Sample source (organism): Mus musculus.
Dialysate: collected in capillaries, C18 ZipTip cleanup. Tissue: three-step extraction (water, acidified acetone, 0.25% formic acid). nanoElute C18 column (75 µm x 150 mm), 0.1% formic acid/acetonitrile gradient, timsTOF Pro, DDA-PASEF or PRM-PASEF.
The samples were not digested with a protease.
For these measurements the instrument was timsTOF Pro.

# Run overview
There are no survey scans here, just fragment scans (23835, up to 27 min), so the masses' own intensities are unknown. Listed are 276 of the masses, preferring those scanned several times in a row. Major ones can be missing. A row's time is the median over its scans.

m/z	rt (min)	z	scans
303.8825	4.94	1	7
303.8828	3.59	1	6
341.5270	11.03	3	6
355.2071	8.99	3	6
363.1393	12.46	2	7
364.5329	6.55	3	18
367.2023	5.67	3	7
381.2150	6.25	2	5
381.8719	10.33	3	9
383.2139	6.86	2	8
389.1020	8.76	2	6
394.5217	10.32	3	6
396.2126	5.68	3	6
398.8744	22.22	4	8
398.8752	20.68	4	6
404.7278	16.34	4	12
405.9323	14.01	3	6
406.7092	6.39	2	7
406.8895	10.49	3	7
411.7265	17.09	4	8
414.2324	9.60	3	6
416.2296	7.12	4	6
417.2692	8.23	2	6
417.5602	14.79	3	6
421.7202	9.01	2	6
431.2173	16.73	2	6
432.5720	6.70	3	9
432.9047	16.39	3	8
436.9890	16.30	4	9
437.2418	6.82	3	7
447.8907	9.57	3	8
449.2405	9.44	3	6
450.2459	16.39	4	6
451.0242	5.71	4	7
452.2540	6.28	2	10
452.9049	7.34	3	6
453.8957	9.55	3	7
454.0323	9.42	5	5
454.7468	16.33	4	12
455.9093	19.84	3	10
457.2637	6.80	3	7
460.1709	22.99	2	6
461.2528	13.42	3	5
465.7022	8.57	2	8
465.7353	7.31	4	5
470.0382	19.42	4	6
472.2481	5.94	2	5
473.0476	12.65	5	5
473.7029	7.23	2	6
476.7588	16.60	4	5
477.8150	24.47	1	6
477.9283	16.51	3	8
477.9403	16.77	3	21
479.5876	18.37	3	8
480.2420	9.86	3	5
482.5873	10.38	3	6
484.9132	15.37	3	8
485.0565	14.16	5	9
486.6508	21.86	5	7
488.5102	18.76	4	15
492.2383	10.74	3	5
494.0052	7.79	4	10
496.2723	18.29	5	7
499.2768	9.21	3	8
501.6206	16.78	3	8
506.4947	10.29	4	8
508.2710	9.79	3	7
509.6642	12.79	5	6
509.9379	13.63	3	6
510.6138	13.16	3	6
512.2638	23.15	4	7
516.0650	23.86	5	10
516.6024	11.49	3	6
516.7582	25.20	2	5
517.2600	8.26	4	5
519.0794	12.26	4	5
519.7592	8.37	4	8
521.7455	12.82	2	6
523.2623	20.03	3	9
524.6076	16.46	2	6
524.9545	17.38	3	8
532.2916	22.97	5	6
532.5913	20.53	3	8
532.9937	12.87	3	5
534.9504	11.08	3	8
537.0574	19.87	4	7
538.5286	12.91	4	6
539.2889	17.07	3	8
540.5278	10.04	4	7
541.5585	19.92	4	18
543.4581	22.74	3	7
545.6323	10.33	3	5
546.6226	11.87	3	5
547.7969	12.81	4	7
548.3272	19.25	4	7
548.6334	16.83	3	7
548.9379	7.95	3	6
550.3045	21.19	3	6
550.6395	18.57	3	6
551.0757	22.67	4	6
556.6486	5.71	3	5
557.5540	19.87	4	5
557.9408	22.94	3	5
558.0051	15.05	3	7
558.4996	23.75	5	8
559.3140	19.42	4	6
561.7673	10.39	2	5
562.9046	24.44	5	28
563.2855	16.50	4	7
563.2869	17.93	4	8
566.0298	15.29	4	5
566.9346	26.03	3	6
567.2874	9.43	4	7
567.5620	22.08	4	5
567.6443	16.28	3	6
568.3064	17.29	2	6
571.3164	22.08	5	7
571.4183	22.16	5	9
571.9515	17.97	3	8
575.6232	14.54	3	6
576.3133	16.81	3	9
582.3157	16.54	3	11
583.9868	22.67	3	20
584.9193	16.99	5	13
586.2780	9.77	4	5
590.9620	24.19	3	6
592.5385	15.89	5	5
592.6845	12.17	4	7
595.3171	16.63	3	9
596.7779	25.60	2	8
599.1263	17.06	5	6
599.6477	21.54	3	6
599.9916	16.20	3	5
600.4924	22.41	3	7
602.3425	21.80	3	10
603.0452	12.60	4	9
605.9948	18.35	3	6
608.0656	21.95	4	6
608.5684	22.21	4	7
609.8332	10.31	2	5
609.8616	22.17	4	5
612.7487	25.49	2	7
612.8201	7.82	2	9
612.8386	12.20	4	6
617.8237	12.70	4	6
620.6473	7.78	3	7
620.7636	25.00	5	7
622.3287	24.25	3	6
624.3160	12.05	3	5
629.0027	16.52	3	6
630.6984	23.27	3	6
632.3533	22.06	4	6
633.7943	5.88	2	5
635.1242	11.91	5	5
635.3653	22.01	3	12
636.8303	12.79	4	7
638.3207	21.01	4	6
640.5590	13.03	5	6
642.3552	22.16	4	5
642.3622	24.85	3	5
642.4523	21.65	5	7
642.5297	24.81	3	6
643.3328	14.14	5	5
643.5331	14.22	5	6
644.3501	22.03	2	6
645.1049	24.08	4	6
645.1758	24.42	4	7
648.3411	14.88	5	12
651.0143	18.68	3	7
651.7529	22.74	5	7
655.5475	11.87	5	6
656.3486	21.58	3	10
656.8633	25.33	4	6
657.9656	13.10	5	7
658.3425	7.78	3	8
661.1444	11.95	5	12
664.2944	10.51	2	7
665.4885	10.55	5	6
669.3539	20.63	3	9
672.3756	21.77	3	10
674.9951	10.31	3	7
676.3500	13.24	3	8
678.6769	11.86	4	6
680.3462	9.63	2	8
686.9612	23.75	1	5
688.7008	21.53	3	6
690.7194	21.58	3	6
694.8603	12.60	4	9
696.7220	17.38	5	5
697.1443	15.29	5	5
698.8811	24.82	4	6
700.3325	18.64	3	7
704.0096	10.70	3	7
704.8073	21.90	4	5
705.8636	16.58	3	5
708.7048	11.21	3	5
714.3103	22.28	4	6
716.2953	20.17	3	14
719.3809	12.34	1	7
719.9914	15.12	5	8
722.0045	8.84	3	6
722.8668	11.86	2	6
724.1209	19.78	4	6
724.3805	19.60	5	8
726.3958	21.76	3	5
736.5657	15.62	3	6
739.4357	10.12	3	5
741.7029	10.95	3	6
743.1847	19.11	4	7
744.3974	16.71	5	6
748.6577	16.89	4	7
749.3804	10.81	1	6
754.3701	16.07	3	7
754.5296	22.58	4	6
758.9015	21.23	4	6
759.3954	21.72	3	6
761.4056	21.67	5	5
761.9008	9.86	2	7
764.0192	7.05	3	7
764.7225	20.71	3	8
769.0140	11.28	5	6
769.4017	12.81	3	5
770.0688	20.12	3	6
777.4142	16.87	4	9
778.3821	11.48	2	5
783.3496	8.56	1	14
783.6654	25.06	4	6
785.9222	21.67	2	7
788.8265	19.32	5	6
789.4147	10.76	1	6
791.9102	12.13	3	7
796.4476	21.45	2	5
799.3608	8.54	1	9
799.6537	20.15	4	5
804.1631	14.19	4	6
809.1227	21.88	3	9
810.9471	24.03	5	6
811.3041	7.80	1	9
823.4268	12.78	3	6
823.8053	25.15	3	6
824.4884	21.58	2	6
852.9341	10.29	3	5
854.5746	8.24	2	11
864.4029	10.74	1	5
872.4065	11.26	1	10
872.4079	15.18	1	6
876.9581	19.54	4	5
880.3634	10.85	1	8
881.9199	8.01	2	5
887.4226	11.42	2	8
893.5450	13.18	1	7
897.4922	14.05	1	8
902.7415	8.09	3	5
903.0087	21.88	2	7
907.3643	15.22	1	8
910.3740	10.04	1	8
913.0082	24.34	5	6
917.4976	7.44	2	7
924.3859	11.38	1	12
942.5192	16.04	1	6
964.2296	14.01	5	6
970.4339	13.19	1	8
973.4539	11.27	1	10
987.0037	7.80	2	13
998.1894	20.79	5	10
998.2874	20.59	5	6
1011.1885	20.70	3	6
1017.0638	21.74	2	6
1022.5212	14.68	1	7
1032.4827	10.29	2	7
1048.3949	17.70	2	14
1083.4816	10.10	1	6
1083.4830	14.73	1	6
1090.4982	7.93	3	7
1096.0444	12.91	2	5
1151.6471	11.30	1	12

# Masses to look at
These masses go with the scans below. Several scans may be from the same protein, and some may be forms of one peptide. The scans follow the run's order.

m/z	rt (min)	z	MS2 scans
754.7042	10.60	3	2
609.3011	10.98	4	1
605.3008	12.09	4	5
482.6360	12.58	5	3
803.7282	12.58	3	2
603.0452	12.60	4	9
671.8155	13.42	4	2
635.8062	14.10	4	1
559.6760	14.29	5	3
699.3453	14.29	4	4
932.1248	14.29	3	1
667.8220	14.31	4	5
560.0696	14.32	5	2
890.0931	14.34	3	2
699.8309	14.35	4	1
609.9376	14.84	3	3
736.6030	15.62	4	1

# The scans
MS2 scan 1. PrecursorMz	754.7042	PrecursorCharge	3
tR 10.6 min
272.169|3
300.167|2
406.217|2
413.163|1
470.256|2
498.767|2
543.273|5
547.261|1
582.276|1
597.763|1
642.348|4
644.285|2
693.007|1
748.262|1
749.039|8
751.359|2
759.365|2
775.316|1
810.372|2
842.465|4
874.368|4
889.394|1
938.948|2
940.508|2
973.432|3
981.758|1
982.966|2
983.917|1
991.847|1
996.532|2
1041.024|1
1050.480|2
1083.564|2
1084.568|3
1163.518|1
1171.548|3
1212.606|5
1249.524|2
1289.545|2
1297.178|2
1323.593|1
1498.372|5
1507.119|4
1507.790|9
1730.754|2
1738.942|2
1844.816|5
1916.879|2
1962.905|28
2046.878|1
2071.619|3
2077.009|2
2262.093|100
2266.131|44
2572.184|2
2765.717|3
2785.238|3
Possible sequences:
  WISKQEYDESGPSIVHRKC: confident, 99%
Peak assignments: 272.169 a2, 300.167 b2, 406.217 y3, 470.256 y8(2+), 498.767 y9(2+), 543.273 y4, 642.348 y5, 749.039 prec-NH3(3+), 810.372 y14(2+), 842.465 y7, 973.432 y17-NH3(2+), 996.532 y9, 1050.480 b8, 1083.564 y10, 1212.606 y11, 1249.524 b10-NH3, 1323.593 b11, 1730.754 y15-NH3, 1962.905 y17

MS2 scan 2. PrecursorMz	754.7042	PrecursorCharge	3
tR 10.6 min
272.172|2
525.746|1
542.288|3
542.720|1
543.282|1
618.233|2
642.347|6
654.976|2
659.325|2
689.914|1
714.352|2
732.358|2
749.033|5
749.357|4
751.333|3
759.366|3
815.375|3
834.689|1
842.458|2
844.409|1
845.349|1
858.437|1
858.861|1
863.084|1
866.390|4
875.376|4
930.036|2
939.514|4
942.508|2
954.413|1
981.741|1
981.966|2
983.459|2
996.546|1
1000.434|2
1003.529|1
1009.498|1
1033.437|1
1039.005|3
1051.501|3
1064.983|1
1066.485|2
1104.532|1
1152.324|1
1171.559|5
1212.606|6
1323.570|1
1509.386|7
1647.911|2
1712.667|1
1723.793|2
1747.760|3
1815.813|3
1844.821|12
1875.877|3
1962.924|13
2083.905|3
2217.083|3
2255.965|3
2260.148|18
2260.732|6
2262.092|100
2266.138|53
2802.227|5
The same precursor as scan 1 and at about the same time. Recurring here: scan 1's b11, y4, y5, y7, y9, y11 and y17.
Possible sequences:
  WISKQEYDESGPSIVHRKC: probable, 90%
Peak assignments: 272.172 a2, 525.746 b8(2+), 542.288 y10(2+), 543.282 y4, 642.347 y5, 654.976 y17(3+), 749.033 prec-NH3(3+), 842.458 y7, 939.514 y8, 981.966 y17(2+), 996.546 y9, 1212.606 y11, 1323.570 b11, 1875.877 y16, 1962.924 y17, 2262.092 prec

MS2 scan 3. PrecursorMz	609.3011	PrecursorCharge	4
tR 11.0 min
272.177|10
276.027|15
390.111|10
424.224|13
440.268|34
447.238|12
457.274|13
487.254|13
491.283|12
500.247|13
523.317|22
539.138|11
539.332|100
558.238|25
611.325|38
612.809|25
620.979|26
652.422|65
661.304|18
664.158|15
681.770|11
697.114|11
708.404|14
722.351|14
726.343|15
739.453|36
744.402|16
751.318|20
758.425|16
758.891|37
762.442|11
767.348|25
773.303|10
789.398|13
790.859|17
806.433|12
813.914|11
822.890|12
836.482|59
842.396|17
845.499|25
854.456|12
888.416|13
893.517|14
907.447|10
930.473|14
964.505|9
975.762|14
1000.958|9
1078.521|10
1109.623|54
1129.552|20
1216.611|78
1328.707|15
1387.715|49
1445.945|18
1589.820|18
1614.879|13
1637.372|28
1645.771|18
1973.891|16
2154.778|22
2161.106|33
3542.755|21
Possible sequences:
  QM[Oxidation]WISKQEYDESGPSIVHRK: probable, 95%
Peak assignments: 440.268 y3, 457.274 int ISKQ, 539.332 y4, 558.238 b4-NH3, 612.809 y11(2+), 652.422 y5, 739.453 y6, 822.890 y14(2+), 893.517 y8, 930.473 y16(2+), 1109.623 y10, 1387.715 y12

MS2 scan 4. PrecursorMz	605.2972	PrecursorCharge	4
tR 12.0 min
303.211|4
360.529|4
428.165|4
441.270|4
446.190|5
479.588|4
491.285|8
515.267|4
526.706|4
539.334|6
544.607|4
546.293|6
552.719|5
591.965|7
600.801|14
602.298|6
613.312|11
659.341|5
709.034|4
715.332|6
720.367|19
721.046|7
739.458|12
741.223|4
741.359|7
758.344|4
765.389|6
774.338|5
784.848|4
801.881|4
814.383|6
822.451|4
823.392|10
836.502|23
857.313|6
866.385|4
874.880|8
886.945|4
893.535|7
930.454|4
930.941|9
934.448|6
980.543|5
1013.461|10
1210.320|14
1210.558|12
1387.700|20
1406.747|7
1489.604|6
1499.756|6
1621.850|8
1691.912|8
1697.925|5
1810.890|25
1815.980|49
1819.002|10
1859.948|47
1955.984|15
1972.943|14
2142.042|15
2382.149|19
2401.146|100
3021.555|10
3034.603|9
Compared with scan 3, the neutral mass is about 16.02 Da lighter. Recurring here: that scan's y4, y6, y8, y12 and y16(2+).
Possible sequences:
  QMWISKQEYDESGPSIVHRK: confident, 99%
Peak assignments: 303.211 y2, 446.190 b3, 539.334 y4, 546.293 y10-H2O(2+), 600.801 prec-H2O(4+), 720.367 y18(3+), 739.458 y6, 814.383 y14-NH3(2+), 836.502 y7, 874.880 b15-H2O(2+), 886.945 y15(2+), 893.535 y8, 930.454 y16(2+), 1387.700 y12, 1859.948 y16, 1955.984 y17-NH3, 2142.042 y18-NH3

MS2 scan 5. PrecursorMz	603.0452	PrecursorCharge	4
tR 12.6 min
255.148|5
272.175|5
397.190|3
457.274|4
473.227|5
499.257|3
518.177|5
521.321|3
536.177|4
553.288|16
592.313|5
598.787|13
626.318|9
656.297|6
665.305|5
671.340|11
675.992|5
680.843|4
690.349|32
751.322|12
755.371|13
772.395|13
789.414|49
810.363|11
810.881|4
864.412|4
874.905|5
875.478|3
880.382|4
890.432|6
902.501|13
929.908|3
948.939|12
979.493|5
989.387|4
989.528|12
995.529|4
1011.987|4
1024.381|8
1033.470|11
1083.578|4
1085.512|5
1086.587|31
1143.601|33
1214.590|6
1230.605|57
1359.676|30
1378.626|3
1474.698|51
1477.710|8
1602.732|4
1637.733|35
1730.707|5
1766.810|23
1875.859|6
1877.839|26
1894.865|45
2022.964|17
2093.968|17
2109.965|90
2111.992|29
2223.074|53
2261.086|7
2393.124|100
Against scan 1, the neutral mass is about 147.06 Da heavier. Shifted by that mass: scan 1's y3 to 553.288 (y4 here), y4 to 690.349 (y5 here), y5 to 789.414 (y6 here), y7 to 989.528 (y8 here), y9 to 1143.601 (y10 here).
Possible sequences:
  WISKQEYDESGPSIVHRKCF: confident, 99%
Peak assignments: 272.175 a2, 397.190 y3, 457.274 int ISKQ, 553.288 y4, 598.787 prec-NH3(4+), 626.318 b5-NH3, 671.340 y12-H2O(2+), 690.349 y5, 755.371 b6-NH3, 772.395 b6, 789.414 y6, 810.881 b14(2+), 874.905 y15-H2O(2+), 902.501 y7, 989.528 y8, 1011.987 y17(2+), 1033.470 b8-NH3, 1086.587 y9, 1143.601 y10, 1359.676 y12, 1474.698 y13, 1602.732 b14-H2O, 1766.810 y15, 1877.839 y16-NH3, 1894.865 y16, 2022.964 y17, 2109.965 y18, 2223.074 y19

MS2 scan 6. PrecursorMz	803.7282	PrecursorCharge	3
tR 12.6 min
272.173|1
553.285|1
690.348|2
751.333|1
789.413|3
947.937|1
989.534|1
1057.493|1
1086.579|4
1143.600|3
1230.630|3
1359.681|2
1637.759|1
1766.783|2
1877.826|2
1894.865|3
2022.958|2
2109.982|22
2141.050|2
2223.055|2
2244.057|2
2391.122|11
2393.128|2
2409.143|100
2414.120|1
Same neutral mass as scan 5, at another charge and at about the same time. Recurring here: scan 5's y9, y10, y12, y15, y16, y17, y18 and y19.
Possible sequences:
  WISKQEYDESGPSIVHRKCF: confident, 99%
Peak assignments: 272.173 a2, 553.285 y4, 690.348 y5, 789.413 y6, 947.937 y16(2+), 989.534 y8, 1086.579 y9, 1143.600 y10, 1230.630 y11, 1359.681 y12, 1637.759 y14, 1766.783 y15, 1877.826 y16-NH3, 1894.865 y16, 2022.958 y17, 2109.982 y18, 2141.050 b18, 2223.055 y19, 2244.057 b19, 2409.143 prec

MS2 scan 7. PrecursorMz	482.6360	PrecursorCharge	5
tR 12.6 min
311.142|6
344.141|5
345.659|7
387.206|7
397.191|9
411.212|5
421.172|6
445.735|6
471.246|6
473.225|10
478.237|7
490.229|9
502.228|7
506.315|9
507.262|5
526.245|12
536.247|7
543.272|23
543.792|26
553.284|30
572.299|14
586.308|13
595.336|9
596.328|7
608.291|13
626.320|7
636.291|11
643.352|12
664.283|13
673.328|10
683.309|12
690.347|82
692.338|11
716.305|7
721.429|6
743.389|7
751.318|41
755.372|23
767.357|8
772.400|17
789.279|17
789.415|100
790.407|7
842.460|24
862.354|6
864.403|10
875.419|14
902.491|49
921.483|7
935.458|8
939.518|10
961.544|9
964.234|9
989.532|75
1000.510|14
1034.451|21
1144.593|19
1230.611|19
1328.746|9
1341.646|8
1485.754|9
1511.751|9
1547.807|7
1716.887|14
Same neutral mass as scan 5, at another charge and at about the same time. Recurring here: that scan's b6, y3, y4, y5, y6, y7 and y8.
Possible sequences:
  WISKQEYDESGPSIVHRKCF: confident, 99%
Peak assignments: 387.206 b3, 397.191 y3, 421.172 int QEY, 506.315 int IVHR, 543.792 y9(2+), 553.284 y4, 572.299 y10(2+), 626.320 b5-NH3, 643.352 b5, 673.328 y5-NH3, 690.347 y5, 755.372 b6-NH3, 772.400 b6, 789.415 y6, 902.491 y7, 935.458 b7, 989.532 y8

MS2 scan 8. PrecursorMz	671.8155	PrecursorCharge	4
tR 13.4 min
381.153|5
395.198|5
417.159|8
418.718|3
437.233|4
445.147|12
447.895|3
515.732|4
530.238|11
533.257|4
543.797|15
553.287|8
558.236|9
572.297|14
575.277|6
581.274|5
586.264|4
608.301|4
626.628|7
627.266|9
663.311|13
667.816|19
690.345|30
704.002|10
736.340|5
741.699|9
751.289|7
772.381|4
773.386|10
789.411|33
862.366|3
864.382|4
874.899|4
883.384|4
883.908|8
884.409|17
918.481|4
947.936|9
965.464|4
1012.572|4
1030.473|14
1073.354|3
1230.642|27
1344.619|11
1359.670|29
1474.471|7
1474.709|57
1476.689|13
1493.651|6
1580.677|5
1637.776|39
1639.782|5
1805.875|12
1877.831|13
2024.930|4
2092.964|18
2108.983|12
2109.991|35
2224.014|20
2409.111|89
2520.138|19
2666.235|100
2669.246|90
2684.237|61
Relative to scan 3, this peptide measures about 250.06 Da heavier. Shifted by that mass, divided by the ion's charge: that scan's y10 to 1359.670 (y12 here), y12 to 1637.776 (y14 here), y14(2+) to 947.936 (y16(2+) here).
Possible sequences:
  QM[Oxidation]WISKQEYDESGPSIVHRKCF: probable, 95%
  QMW[Oxidation]ISKQEYDESGPSIVHRKCF: unlikely, 5%
Too few site-determining ions to place the modification firmly.
Peak assignments, taking the likeliest candidate: 445.147 b3-NH3, 515.732 b8-NH3(2+), 543.797 y9(2+), 553.287 y4, 558.236 b4-NH3, 572.297 y10(2+), 690.345 y5, 704.002 y18(3+), 741.699 y19(3+), 772.381 b6-H2O, 789.411 y6, 874.899 y15-H2O(2+), 883.384 b15-NH3(2+), 883.908 y15(2+), 884.409 y15(2+)+i, 947.936 y16(2+), 1030.473 b8-NH3, 1230.642 y11, 1359.670 y12, 1474.709 y13, 1580.677 b13-H2O, 1637.776 y14, 1877.831 b16-H2O, 2092.964 y18-NH3, 2109.991 y18, 2409.111 y20, 2684.237 prec

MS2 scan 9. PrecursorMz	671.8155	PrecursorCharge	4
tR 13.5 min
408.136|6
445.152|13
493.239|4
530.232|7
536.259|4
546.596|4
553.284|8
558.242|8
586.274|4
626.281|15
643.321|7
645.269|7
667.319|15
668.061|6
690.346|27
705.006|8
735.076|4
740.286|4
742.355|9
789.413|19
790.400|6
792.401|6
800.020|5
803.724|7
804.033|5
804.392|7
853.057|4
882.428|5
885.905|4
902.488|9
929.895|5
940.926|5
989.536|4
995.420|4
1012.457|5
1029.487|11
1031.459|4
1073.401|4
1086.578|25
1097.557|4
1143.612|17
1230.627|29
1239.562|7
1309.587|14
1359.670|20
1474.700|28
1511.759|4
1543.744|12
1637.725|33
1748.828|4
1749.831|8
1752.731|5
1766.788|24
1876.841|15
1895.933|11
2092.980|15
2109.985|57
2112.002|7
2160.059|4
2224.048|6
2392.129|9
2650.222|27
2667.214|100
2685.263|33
The same precursor as scan 8 and at about the same time. The peaks in common include that scan's y4, y5, y6, y11, y12, y13 and y18.
Possible sequences:
  QM[Oxidation]WISKQEYDESGPSIVHRKCF: probable, 90%
  QMW[Oxidation]ISKQEYDESGPSIVHRKCF: unlikely, 5%
Too few site-determining ions to place the modification firmly.
Peak assignments, taking the likeliest candidate: 408.136 int EYD, 445.152 b3-NH3, 536.259 y4-NH3, 546.596 y14(3+), 553.284 y4, 558.242 b4-NH3, 645.269 b5-NH3, 667.319 prec-H2O(4+), 690.346 y5, 789.413 y6, 790.400 b6, 803.724 y20(3+), 902.488 y7, 989.536 y8, 1029.487 b8-H2O, 1086.578 y9, 1143.612 y10, 1230.627 y11, 1359.670 y12, 1474.700 y13, 1748.828 y15-H2O, 1749.831 y15-H2O+i, 1766.788 y15, 1876.841 y16-H2O, 2092.980 y18-NH3, 2109.985 y18, 2224.048 b19-CH4SO, 2392.129 y20-NH3

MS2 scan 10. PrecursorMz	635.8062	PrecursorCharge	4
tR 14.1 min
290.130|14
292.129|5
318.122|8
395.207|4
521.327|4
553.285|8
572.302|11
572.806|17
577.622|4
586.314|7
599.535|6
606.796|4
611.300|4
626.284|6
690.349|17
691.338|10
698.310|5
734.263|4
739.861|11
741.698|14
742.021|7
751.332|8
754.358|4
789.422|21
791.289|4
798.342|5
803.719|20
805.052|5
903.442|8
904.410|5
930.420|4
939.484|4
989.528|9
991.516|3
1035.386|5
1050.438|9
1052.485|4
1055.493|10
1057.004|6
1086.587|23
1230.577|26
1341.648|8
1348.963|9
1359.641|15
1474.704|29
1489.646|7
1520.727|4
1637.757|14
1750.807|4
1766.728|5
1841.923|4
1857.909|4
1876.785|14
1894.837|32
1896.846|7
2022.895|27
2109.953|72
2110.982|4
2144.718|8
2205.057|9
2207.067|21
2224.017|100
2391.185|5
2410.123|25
Against scan 6, the neutral mass is about 131.03 Da heavier. The peaks in common include that scan's y4, y5, y6, y8, y9, y14, y16 and y18.
Possible sequences:
  MWISKQEYDESGPSIVHRKCF: confident, 99%
Peak assignments: 290.130 a2, 318.122 b2, 395.207 y6(2+), 521.327 int VHRK, 553.285 y4, 572.302 y10(2+), 690.349 y5, 741.698 y19(3+), 789.422 y6, 803.719 y20(3+), 903.442 b7, 989.528 y8, 1055.493 y18(2+), 1086.587 y9, 1341.648 y12-H2O, 1474.704 y13, 1637.757 y14, 1894.837 y16, 2109.953 y18, 2205.057 y19-H2O, 2391.185 y20-H2O

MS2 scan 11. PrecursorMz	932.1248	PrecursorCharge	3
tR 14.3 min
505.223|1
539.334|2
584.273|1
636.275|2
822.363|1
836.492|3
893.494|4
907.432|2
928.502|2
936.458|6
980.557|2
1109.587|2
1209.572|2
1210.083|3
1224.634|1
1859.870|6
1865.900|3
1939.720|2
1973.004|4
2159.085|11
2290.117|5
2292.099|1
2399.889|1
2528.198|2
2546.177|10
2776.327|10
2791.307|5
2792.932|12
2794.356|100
Possible sequences:
  TFQQMWISKQEYDESGPSIVHRK: probable, 90%
Peak assignments: 539.334 y4, 636.275 b5, 822.363 b6, 836.492 y7, 980.557 y9, 1109.587 y10, 1209.572 y20(2+), 1210.083 y20(2+)+i, 1224.634 y11, 1973.004 y17, 2159.085 y18, 2290.117 y19, 2528.198 y21-H2O, 2794.356 prec

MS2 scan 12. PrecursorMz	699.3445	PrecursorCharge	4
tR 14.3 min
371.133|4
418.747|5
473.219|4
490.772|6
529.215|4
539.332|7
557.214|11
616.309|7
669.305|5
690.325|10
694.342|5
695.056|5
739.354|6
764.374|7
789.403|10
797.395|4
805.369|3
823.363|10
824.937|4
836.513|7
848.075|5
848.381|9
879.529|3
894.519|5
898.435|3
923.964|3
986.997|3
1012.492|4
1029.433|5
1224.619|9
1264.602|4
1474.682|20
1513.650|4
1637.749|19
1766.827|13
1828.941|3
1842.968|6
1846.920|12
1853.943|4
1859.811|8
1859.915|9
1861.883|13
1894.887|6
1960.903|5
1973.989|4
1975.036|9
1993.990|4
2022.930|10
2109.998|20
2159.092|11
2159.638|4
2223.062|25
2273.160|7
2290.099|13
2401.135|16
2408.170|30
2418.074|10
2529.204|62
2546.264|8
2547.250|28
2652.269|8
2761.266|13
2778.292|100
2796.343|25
The same neutral mass as scan 11, at another charge and at about the same time. Recurring here: that scan's y4, y11, y18 and y19.
Possible sequences:
  TFQQMWISKQEYDESGPSIVHRK: probable, 90%
Peak assignments: 418.747 y7(2+), 490.772 y9(2+), 539.332 y4, 694.342 y12(2+), 836.513 y7, 898.435 y22(3+), 986.997 y17(2+), 1224.619 y11, 1264.602 y21-H2O(2+), 1859.915 y16, 2159.092 y18, 2290.099 y19, 2401.135 y20-NH3, 2529.204 y21-NH3, 2546.264 y21

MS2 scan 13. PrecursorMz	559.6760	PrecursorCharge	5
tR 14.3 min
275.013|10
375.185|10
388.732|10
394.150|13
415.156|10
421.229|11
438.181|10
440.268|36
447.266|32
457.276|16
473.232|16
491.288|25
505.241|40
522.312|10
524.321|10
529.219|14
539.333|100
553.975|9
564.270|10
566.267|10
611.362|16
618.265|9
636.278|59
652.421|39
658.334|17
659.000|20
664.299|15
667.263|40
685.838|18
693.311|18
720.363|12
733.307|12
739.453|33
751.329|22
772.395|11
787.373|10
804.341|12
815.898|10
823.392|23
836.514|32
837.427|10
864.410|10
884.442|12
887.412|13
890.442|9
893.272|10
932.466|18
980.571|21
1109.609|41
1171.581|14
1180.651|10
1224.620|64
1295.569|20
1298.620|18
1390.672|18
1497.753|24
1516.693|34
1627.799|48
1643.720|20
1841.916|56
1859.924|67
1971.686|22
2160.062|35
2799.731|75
The same neutral mass as scan 12, at another charge and at about the same time. Recurring here: scan 12's y4, y7, y11 and y16.
Possible sequences:
  TFQQMWISKQEYDESGPSIVHRK: confident, 99%
Peak assignments: 440.268 y3, 447.266 y8(2+), 457.276 int ISKQ, 473.232 int SKQE, 505.241 b4, 522.312 y4-NH3, 539.333 y4, 618.265 b5-H2O, 636.278 b5, 652.421 y5, 658.334 y17(3+), 685.838 y12-NH3(2+), 720.363 y18(3+), 739.453 y6, 804.341 b6-H2O, 836.514 y7, 980.571 y9, 1109.609 y10, 1224.620 y11, 1390.672 b11-NH3, 1627.799 y14-NH3, 1841.916 y16-H2O, 1859.924 y16

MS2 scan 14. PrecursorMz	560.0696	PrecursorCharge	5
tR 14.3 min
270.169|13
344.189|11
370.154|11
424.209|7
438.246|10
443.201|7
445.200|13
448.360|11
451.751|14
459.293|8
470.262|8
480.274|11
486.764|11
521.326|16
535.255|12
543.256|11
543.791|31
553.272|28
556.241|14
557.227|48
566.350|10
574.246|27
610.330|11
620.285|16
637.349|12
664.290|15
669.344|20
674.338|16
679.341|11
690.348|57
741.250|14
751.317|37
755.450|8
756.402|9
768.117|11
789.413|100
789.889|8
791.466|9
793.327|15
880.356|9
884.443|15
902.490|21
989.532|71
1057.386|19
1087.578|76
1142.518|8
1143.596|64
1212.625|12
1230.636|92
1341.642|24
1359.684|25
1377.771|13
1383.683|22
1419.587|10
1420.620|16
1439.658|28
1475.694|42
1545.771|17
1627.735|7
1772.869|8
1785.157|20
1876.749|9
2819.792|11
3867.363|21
Relative to scan 10, this peptide measures about 256.12 Da heavier. Recurring here: scan 10's y5, y6 and y8. Moved by the same mass: scan 10's b2 to 574.246 (b4 here).
Possible sequences:
  QQMWISKQEYDESGPSIVHRKCF: probable, 90%
Peak assignments: 344.189 int SKQ, 370.154 b3-H2O, 451.751 y7(2+), 486.764 y8-NH3(2+), 521.326 int VHRK, 543.791 y9(2+), 556.241 b4-H2O, 557.227 b4-NH3, 574.246 b4, 690.348 y5, 789.413 y6, 884.443 b7-H2O, 902.490 y7, 989.532 y8, 1142.518 b9-NH3, 1143.596 y10, 1212.625 y11-H2O, 1230.636 y11, 1341.642 y12-H2O, 1359.684 y12, 1420.620 b11-NH3

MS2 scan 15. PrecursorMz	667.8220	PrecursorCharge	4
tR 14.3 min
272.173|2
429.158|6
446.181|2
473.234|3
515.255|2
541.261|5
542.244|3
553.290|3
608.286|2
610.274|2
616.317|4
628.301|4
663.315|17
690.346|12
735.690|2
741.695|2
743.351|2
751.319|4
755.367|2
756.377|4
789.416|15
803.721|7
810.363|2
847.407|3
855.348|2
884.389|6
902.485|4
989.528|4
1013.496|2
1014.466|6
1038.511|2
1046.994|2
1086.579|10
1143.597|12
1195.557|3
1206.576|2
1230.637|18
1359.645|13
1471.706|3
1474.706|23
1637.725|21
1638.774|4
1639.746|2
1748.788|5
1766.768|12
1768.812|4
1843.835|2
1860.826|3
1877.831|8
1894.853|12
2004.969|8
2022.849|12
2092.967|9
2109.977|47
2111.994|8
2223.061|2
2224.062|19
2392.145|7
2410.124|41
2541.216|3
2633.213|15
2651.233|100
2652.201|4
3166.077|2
Against scan 8, the neutral mass is about 15.97 Da lighter. The peaks in common include that scan's y4, y5, y6, y11, y13, y18 and y19(3+).
Possible sequences:
  QMWISKQEYDESGPSIVHRKCF: confident, 99%
Peak assignments: 429.158 b3-NH3, 446.181 b3, 473.234 int SKQE, 541.261 b4-H2O, 542.244 b4-NH3, 553.290 y4, 628.301 b5-H2O, 663.315 prec-H2O(4+), 690.346 y5, 741.695 y19(3+), 756.377 b6-H2O, 789.416 y6, 803.721 y20(3+), 847.407 y21(3+), 902.485 y7, 989.528 y8, 1013.496 b8-H2O, 1014.466 b8-NH3, 1046.994 y18-NH3(2+), 1086.579 y9, 1143.597 y10, 1230.637 y11, 1474.706 y13, 1748.788 y15-H2O, 1766.768 b15, 1877.831 y16-NH3, 1894.853 y16, 2004.969 y17-H2O, 2092.967 y18-NH3, 2109.977 y18, 2223.061 y19, 2392.145 y20-NH3

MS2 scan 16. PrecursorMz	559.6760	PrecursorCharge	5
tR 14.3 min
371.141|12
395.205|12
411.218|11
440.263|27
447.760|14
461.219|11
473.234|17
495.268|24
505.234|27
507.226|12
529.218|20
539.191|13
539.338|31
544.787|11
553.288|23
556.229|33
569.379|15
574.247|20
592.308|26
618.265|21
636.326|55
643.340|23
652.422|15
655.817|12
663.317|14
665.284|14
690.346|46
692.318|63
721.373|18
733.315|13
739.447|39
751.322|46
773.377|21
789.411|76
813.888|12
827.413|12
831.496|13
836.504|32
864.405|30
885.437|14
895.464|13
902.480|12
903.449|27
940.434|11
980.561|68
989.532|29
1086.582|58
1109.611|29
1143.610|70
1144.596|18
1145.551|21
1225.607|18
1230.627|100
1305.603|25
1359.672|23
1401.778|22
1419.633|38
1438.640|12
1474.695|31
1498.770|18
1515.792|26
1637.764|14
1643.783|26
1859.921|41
Same precursor as scan 13 and at about the same time. Shared peaks include scan 13's y3, y4, y5, y6, y7, y9, y10 and y16.
Possible sequences:
  TFQQMWISKQEYDESGPSIVHRK: probable, 90%
Peak assignments: 440.263 y3, 505.234 b4, 539.338 y4, 618.265 b5-H2O, 652.422 y5, 739.447 y6, 813.888 y14-H2O(2+), 836.504 y7, 980.561 y9, 1109.611 y10, 1145.551 y19(2+), 1859.921 y16

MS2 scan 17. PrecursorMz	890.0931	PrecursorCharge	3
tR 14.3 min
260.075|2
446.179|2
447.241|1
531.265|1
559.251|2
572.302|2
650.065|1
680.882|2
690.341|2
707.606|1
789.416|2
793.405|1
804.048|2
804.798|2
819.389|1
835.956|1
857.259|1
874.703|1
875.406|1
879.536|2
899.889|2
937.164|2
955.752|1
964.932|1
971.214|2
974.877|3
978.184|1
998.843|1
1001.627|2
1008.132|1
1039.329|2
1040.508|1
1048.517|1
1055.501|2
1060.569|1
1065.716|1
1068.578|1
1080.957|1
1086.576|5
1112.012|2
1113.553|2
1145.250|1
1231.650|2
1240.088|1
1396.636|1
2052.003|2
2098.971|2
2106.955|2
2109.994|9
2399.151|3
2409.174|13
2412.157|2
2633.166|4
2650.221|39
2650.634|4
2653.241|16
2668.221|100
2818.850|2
Same neutral mass as scan 15, at another charge and at about the same time. Recurring here: scan 15's b3, y5, y6, y9 and y18.
Possible sequences:
  QMWISKQEYDESGPSIVHRKCF: probable, 90%
Peak assignments: 446.179 b3, 572.302 y10(2+), 690.341 y5, 789.416 y6, 819.389 y14(2+), 875.406 y15-NH3(2+), 1055.501 y18(2+), 1068.578 y9-H2O, 1086.576 y9, 2098.971 b18-NH3, 2109.994 y18, 2409.174 y20

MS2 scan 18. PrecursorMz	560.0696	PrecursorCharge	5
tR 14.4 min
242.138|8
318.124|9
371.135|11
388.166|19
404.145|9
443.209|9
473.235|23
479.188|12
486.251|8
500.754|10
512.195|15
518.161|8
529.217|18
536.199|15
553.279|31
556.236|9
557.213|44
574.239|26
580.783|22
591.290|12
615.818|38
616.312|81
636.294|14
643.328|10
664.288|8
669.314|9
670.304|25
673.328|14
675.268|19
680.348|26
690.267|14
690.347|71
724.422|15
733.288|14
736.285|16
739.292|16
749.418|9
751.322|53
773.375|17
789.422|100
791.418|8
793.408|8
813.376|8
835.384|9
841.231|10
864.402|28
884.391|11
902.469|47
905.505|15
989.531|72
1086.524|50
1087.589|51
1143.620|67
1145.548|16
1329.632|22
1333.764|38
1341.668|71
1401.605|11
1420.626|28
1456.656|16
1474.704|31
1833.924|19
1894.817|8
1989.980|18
The same precursor as scan 14 and at about the same time. The peaks in common include scan 14's b4, y5, y6, y8 and y10.
Possible sequences:
  QQMWISKQEYDESGPSIVHRKCF: confident, 99%
Peak assignments: 318.124 int MW, 371.135 b3-NH3, 388.166 b3, 473.235 int SKQE, 536.199 int QEYD, 556.236 b4-H2O, 557.213 b4-NH3, 574.239 b4, 615.818 y11(2+), 669.314 b5-H2O, 670.304 b5-NH3, 673.328 y5-NH3, 680.348 y12(2+), 690.347 y5, 789.422 y6, 902.469 b7, 989.531 y8, 1143.620 y10, 1341.668 y12-H2O, 1420.626 b11-NH3, 1474.704 y13, 1894.817 b16

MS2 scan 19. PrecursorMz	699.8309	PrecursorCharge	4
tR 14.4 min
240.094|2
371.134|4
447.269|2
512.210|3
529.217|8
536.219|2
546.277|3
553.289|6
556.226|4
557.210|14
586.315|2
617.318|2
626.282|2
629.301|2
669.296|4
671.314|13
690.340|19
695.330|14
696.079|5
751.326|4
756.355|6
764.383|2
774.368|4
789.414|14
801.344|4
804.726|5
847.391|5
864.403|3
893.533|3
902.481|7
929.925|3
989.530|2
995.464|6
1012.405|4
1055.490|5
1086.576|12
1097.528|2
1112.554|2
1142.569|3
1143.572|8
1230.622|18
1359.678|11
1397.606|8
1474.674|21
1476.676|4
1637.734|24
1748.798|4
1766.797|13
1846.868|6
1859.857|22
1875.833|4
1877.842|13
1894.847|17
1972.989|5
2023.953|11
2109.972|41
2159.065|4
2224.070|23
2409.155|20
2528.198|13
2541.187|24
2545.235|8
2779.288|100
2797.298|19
The same neutral mass as scan 14, at another charge and at about the same time. Recurring here: that scan's y5, y6, y7, y8, y11 and y12.
Possible sequences:
  QQMWISKQEYDESGPSIVHRKCF: confident, 99%
Peak assignments: 240.094 b2-NH3, 371.134 b3-NH3, 553.289 y4, 556.226 b4-H2O, 557.210 b4-NH3, 690.340 y5, 695.330 prec-H2O(4+), 756.355 b6-H2O, 774.368 b6, 789.414 y6, 847.391 y21(3+), 902.481 y7, 989.530 y8, 995.464 b17-H2O(2+), 1055.490 y18(2+), 1086.576 y9, 1230.622 y11, 1359.678 y12, 1474.674 y13, 1637.734 y14, 1748.798 y15-H2O, 1766.797 y15, 1877.842 y16-NH3, 1894.847 b16, 2109.972 y18, 2409.155 y20, 2528.198 b21

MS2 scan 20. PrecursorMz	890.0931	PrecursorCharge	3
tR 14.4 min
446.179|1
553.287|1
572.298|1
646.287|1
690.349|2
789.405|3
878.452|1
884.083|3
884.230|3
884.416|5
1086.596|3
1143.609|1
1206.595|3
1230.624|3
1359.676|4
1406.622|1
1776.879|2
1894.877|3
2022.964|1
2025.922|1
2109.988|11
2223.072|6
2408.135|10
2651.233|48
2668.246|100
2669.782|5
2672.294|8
The same precursor as scan 17 and at about the same time. Recurring here: scan 17's b3, y5, y6, y9, y10(2+) and y18.
Possible sequences:
  QMWISKQEYDESGPSIVHRKCF: confident, 99%
Peak assignments: 446.179 b3, 553.287 y4, 572.298 y10(2+), 646.287 b10-H2O(2+), 690.349 y5, 789.405 y6, 884.083 prec-H2O(3+), 884.416 prec-NH3(3+), 1086.596 y9, 1143.609 y10, 1230.624 y11, 1359.676 y12, 1894.877 y16, 2022.964 y17, 2109.988 y18, 2223.072 y19, 2668.246 prec

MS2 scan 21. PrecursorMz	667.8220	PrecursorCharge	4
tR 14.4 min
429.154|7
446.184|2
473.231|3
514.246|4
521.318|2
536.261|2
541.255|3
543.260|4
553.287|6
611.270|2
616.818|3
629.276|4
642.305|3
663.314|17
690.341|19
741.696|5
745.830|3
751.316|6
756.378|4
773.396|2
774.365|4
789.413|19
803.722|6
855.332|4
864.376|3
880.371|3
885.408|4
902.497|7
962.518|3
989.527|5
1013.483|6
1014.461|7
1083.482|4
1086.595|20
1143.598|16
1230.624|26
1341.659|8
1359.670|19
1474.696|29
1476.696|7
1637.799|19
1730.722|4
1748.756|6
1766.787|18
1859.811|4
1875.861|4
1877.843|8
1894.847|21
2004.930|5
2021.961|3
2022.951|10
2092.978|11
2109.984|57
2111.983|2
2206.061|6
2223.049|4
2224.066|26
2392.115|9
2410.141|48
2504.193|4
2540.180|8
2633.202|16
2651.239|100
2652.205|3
Same precursor as scan 15 and at about the same time. Recurring here: scan 15's y10, y11, y13, y16, y18, y19, y19(3+) and y20(3+).
Possible sequences:
  QMWISKQEYDESGPSIVHRKCF: confident, 99%
Peak assignments: 429.154 b3-NH3, 446.184 b3, 473.231 int SKQE, 536.261 y4-NH3, 541.255 b4-H2O, 553.287 y4, 629.276 b5-NH3, 663.314 prec-H2O(4+), 690.341 y5, 741.696 y19(3+), 756.378 b6-H2O, 789.413 y6, 803.722 y20(3+), 885.408 b7-NH3, 902.497 y7, 989.527 y8, 1013.483 b8-H2O, 1014.461 b8-NH3, 1143.598 y10, 1230.624 y11, 1341.659 y12-H2O, 1359.670 y12, 1474.696 y13, 1748.756 b15-H2O, 1877.843 y16-NH3, 1894.847 y16, 2004.930 y17-H2O, 2022.951 y17, 2092.978 y18-NH3, 2109.984 y18, 2206.061 y19-NH3, 2223.049 y19, 2392.115 y20-NH3, 2540.180 y21

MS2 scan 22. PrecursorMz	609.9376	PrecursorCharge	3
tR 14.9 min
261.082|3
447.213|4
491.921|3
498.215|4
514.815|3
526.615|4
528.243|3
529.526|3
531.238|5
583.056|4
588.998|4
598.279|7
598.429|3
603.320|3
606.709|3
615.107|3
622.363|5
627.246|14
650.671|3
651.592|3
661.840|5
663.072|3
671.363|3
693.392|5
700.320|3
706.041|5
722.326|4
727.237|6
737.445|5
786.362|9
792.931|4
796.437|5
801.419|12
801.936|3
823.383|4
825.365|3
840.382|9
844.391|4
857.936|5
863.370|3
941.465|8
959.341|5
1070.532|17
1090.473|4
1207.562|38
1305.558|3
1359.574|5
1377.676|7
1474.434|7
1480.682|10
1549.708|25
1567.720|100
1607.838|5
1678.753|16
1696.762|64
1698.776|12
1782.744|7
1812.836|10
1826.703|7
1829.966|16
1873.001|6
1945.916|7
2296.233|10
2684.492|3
Possible sequences:
  MESCGIHETTFNSIMK: probable, 90%
Peak assignments: 840.382 y15-NH3(2+), 941.465 y8, 1207.562 y10, 1377.676 y12, 1480.682 y13, 1549.708 y14-H2O, 1567.720 y14, 1678.753 y15-H2O, 1696.762 y15

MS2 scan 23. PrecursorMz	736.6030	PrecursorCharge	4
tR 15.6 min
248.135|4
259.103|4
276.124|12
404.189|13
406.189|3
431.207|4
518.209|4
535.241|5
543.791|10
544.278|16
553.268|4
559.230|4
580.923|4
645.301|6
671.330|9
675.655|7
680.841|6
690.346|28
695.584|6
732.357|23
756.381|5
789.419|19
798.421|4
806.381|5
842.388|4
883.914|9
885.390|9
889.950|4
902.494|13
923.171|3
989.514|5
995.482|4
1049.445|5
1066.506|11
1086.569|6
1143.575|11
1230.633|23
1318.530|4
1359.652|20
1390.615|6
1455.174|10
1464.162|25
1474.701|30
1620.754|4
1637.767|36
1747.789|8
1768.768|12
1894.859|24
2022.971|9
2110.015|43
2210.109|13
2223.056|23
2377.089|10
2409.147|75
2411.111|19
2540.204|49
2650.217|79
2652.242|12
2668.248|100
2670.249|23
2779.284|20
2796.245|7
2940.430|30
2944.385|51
Against scan 14, this peptide measures about 147.07 Da heavier. Shared peaks include that scan's y5, y6, y7, y8, y9(2+) and y11.
Possible sequences:
  FQQMWISKQEYDESGPSIVHRKCF: confident, 99%
Peak assignments: 248.135 a2, 259.103 b2-NH3, 404.189 b3, 431.207 int MWI, 518.209 b4-NH3, 535.241 b4, 543.791 y9(2+), 645.301 b10-NH3(2+), 671.330 y12-H2O(2+), 690.346 y5, 732.357 prec-NH3(4+), 789.419 y6, 883.914 y15(2+), 902.494 y7, 989.514 y8, 1086.569 y9, 1230.633 y11, 1359.652 y12, 1474.701 y13, 1620.754 y14-NH3, 1637.767 y14, 1894.859 y16, 2022.971 y17, 2110.015 y18, 2223.056 y19, 2409.147 y20, 2540.204 y21, 2650.217 y22-H2O, 2668.248 y22, 2779.284 y23-NH3

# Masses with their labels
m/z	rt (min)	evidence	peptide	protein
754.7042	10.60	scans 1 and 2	WISKQEYDESGPSIVHRKC	Actb (or a close relative)
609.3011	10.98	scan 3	QM[Oxidation]WISKQEYDESGPSIVHRK	Actb (or a close relative)
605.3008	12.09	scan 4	QMWISKQEYDESGPSIVHRK	Actb (or a close relative)
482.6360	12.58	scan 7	WISKQEYDESGPSIVHRKCF	Actb (or a close relative)
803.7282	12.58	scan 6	WISKQEYDESGPSIVHRKCF	Actb (or a close relative)
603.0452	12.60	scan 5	WISKQEYDESGPSIVHRKCF	Actb (or a close relative)
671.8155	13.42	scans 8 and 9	QM[Oxidation]WISKQEYDESGPSIVHRKCF (site uncertain)	Actb (or a close relative)
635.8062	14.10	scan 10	MWISKQEYDESGPSIVHRKCF	Actb (or a close relative)
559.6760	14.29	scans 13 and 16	TFQQMWISKQEYDESGPSIVHRK	Actb (or a close relative)
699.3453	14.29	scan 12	TFQQMWISKQEYDESGPSIVHRK	Actb (or a close relative)
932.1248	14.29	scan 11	TFQQMWISKQEYDESGPSIVHRK	Actb (or a close relative)
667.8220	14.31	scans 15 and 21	QMWISKQEYDESGPSIVHRKCF	Actb (or a close relative)
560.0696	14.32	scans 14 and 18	QQMWISKQEYDESGPSIVHRKCF	Actb (or a close relative)
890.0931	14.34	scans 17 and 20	QMWISKQEYDESGPSIVHRKCF	Actb (or a close relative)
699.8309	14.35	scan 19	QQMWISKQEYDESGPSIVHRKCF	Actb (or a close relative)
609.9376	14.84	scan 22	MESCGIHETTFNSIMK	Actb (or a close relative)
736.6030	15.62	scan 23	FQQMWISKQEYDESGPSIVHRKCF	Actb (or a close relative)

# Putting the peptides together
- Scans 1, 2, 3, 4, 5, 6, 7, 8, 9, 10, 11, 12, 13, 14, 15, 16, 17, 18, 19, 20, 21, 22 and 23: 9 peptides of Actin, cytoplasmic 1 (Actb, P60710). These scans cover residues 269-284 and 351-375 of its 375 residues. Each could also come from a close relative.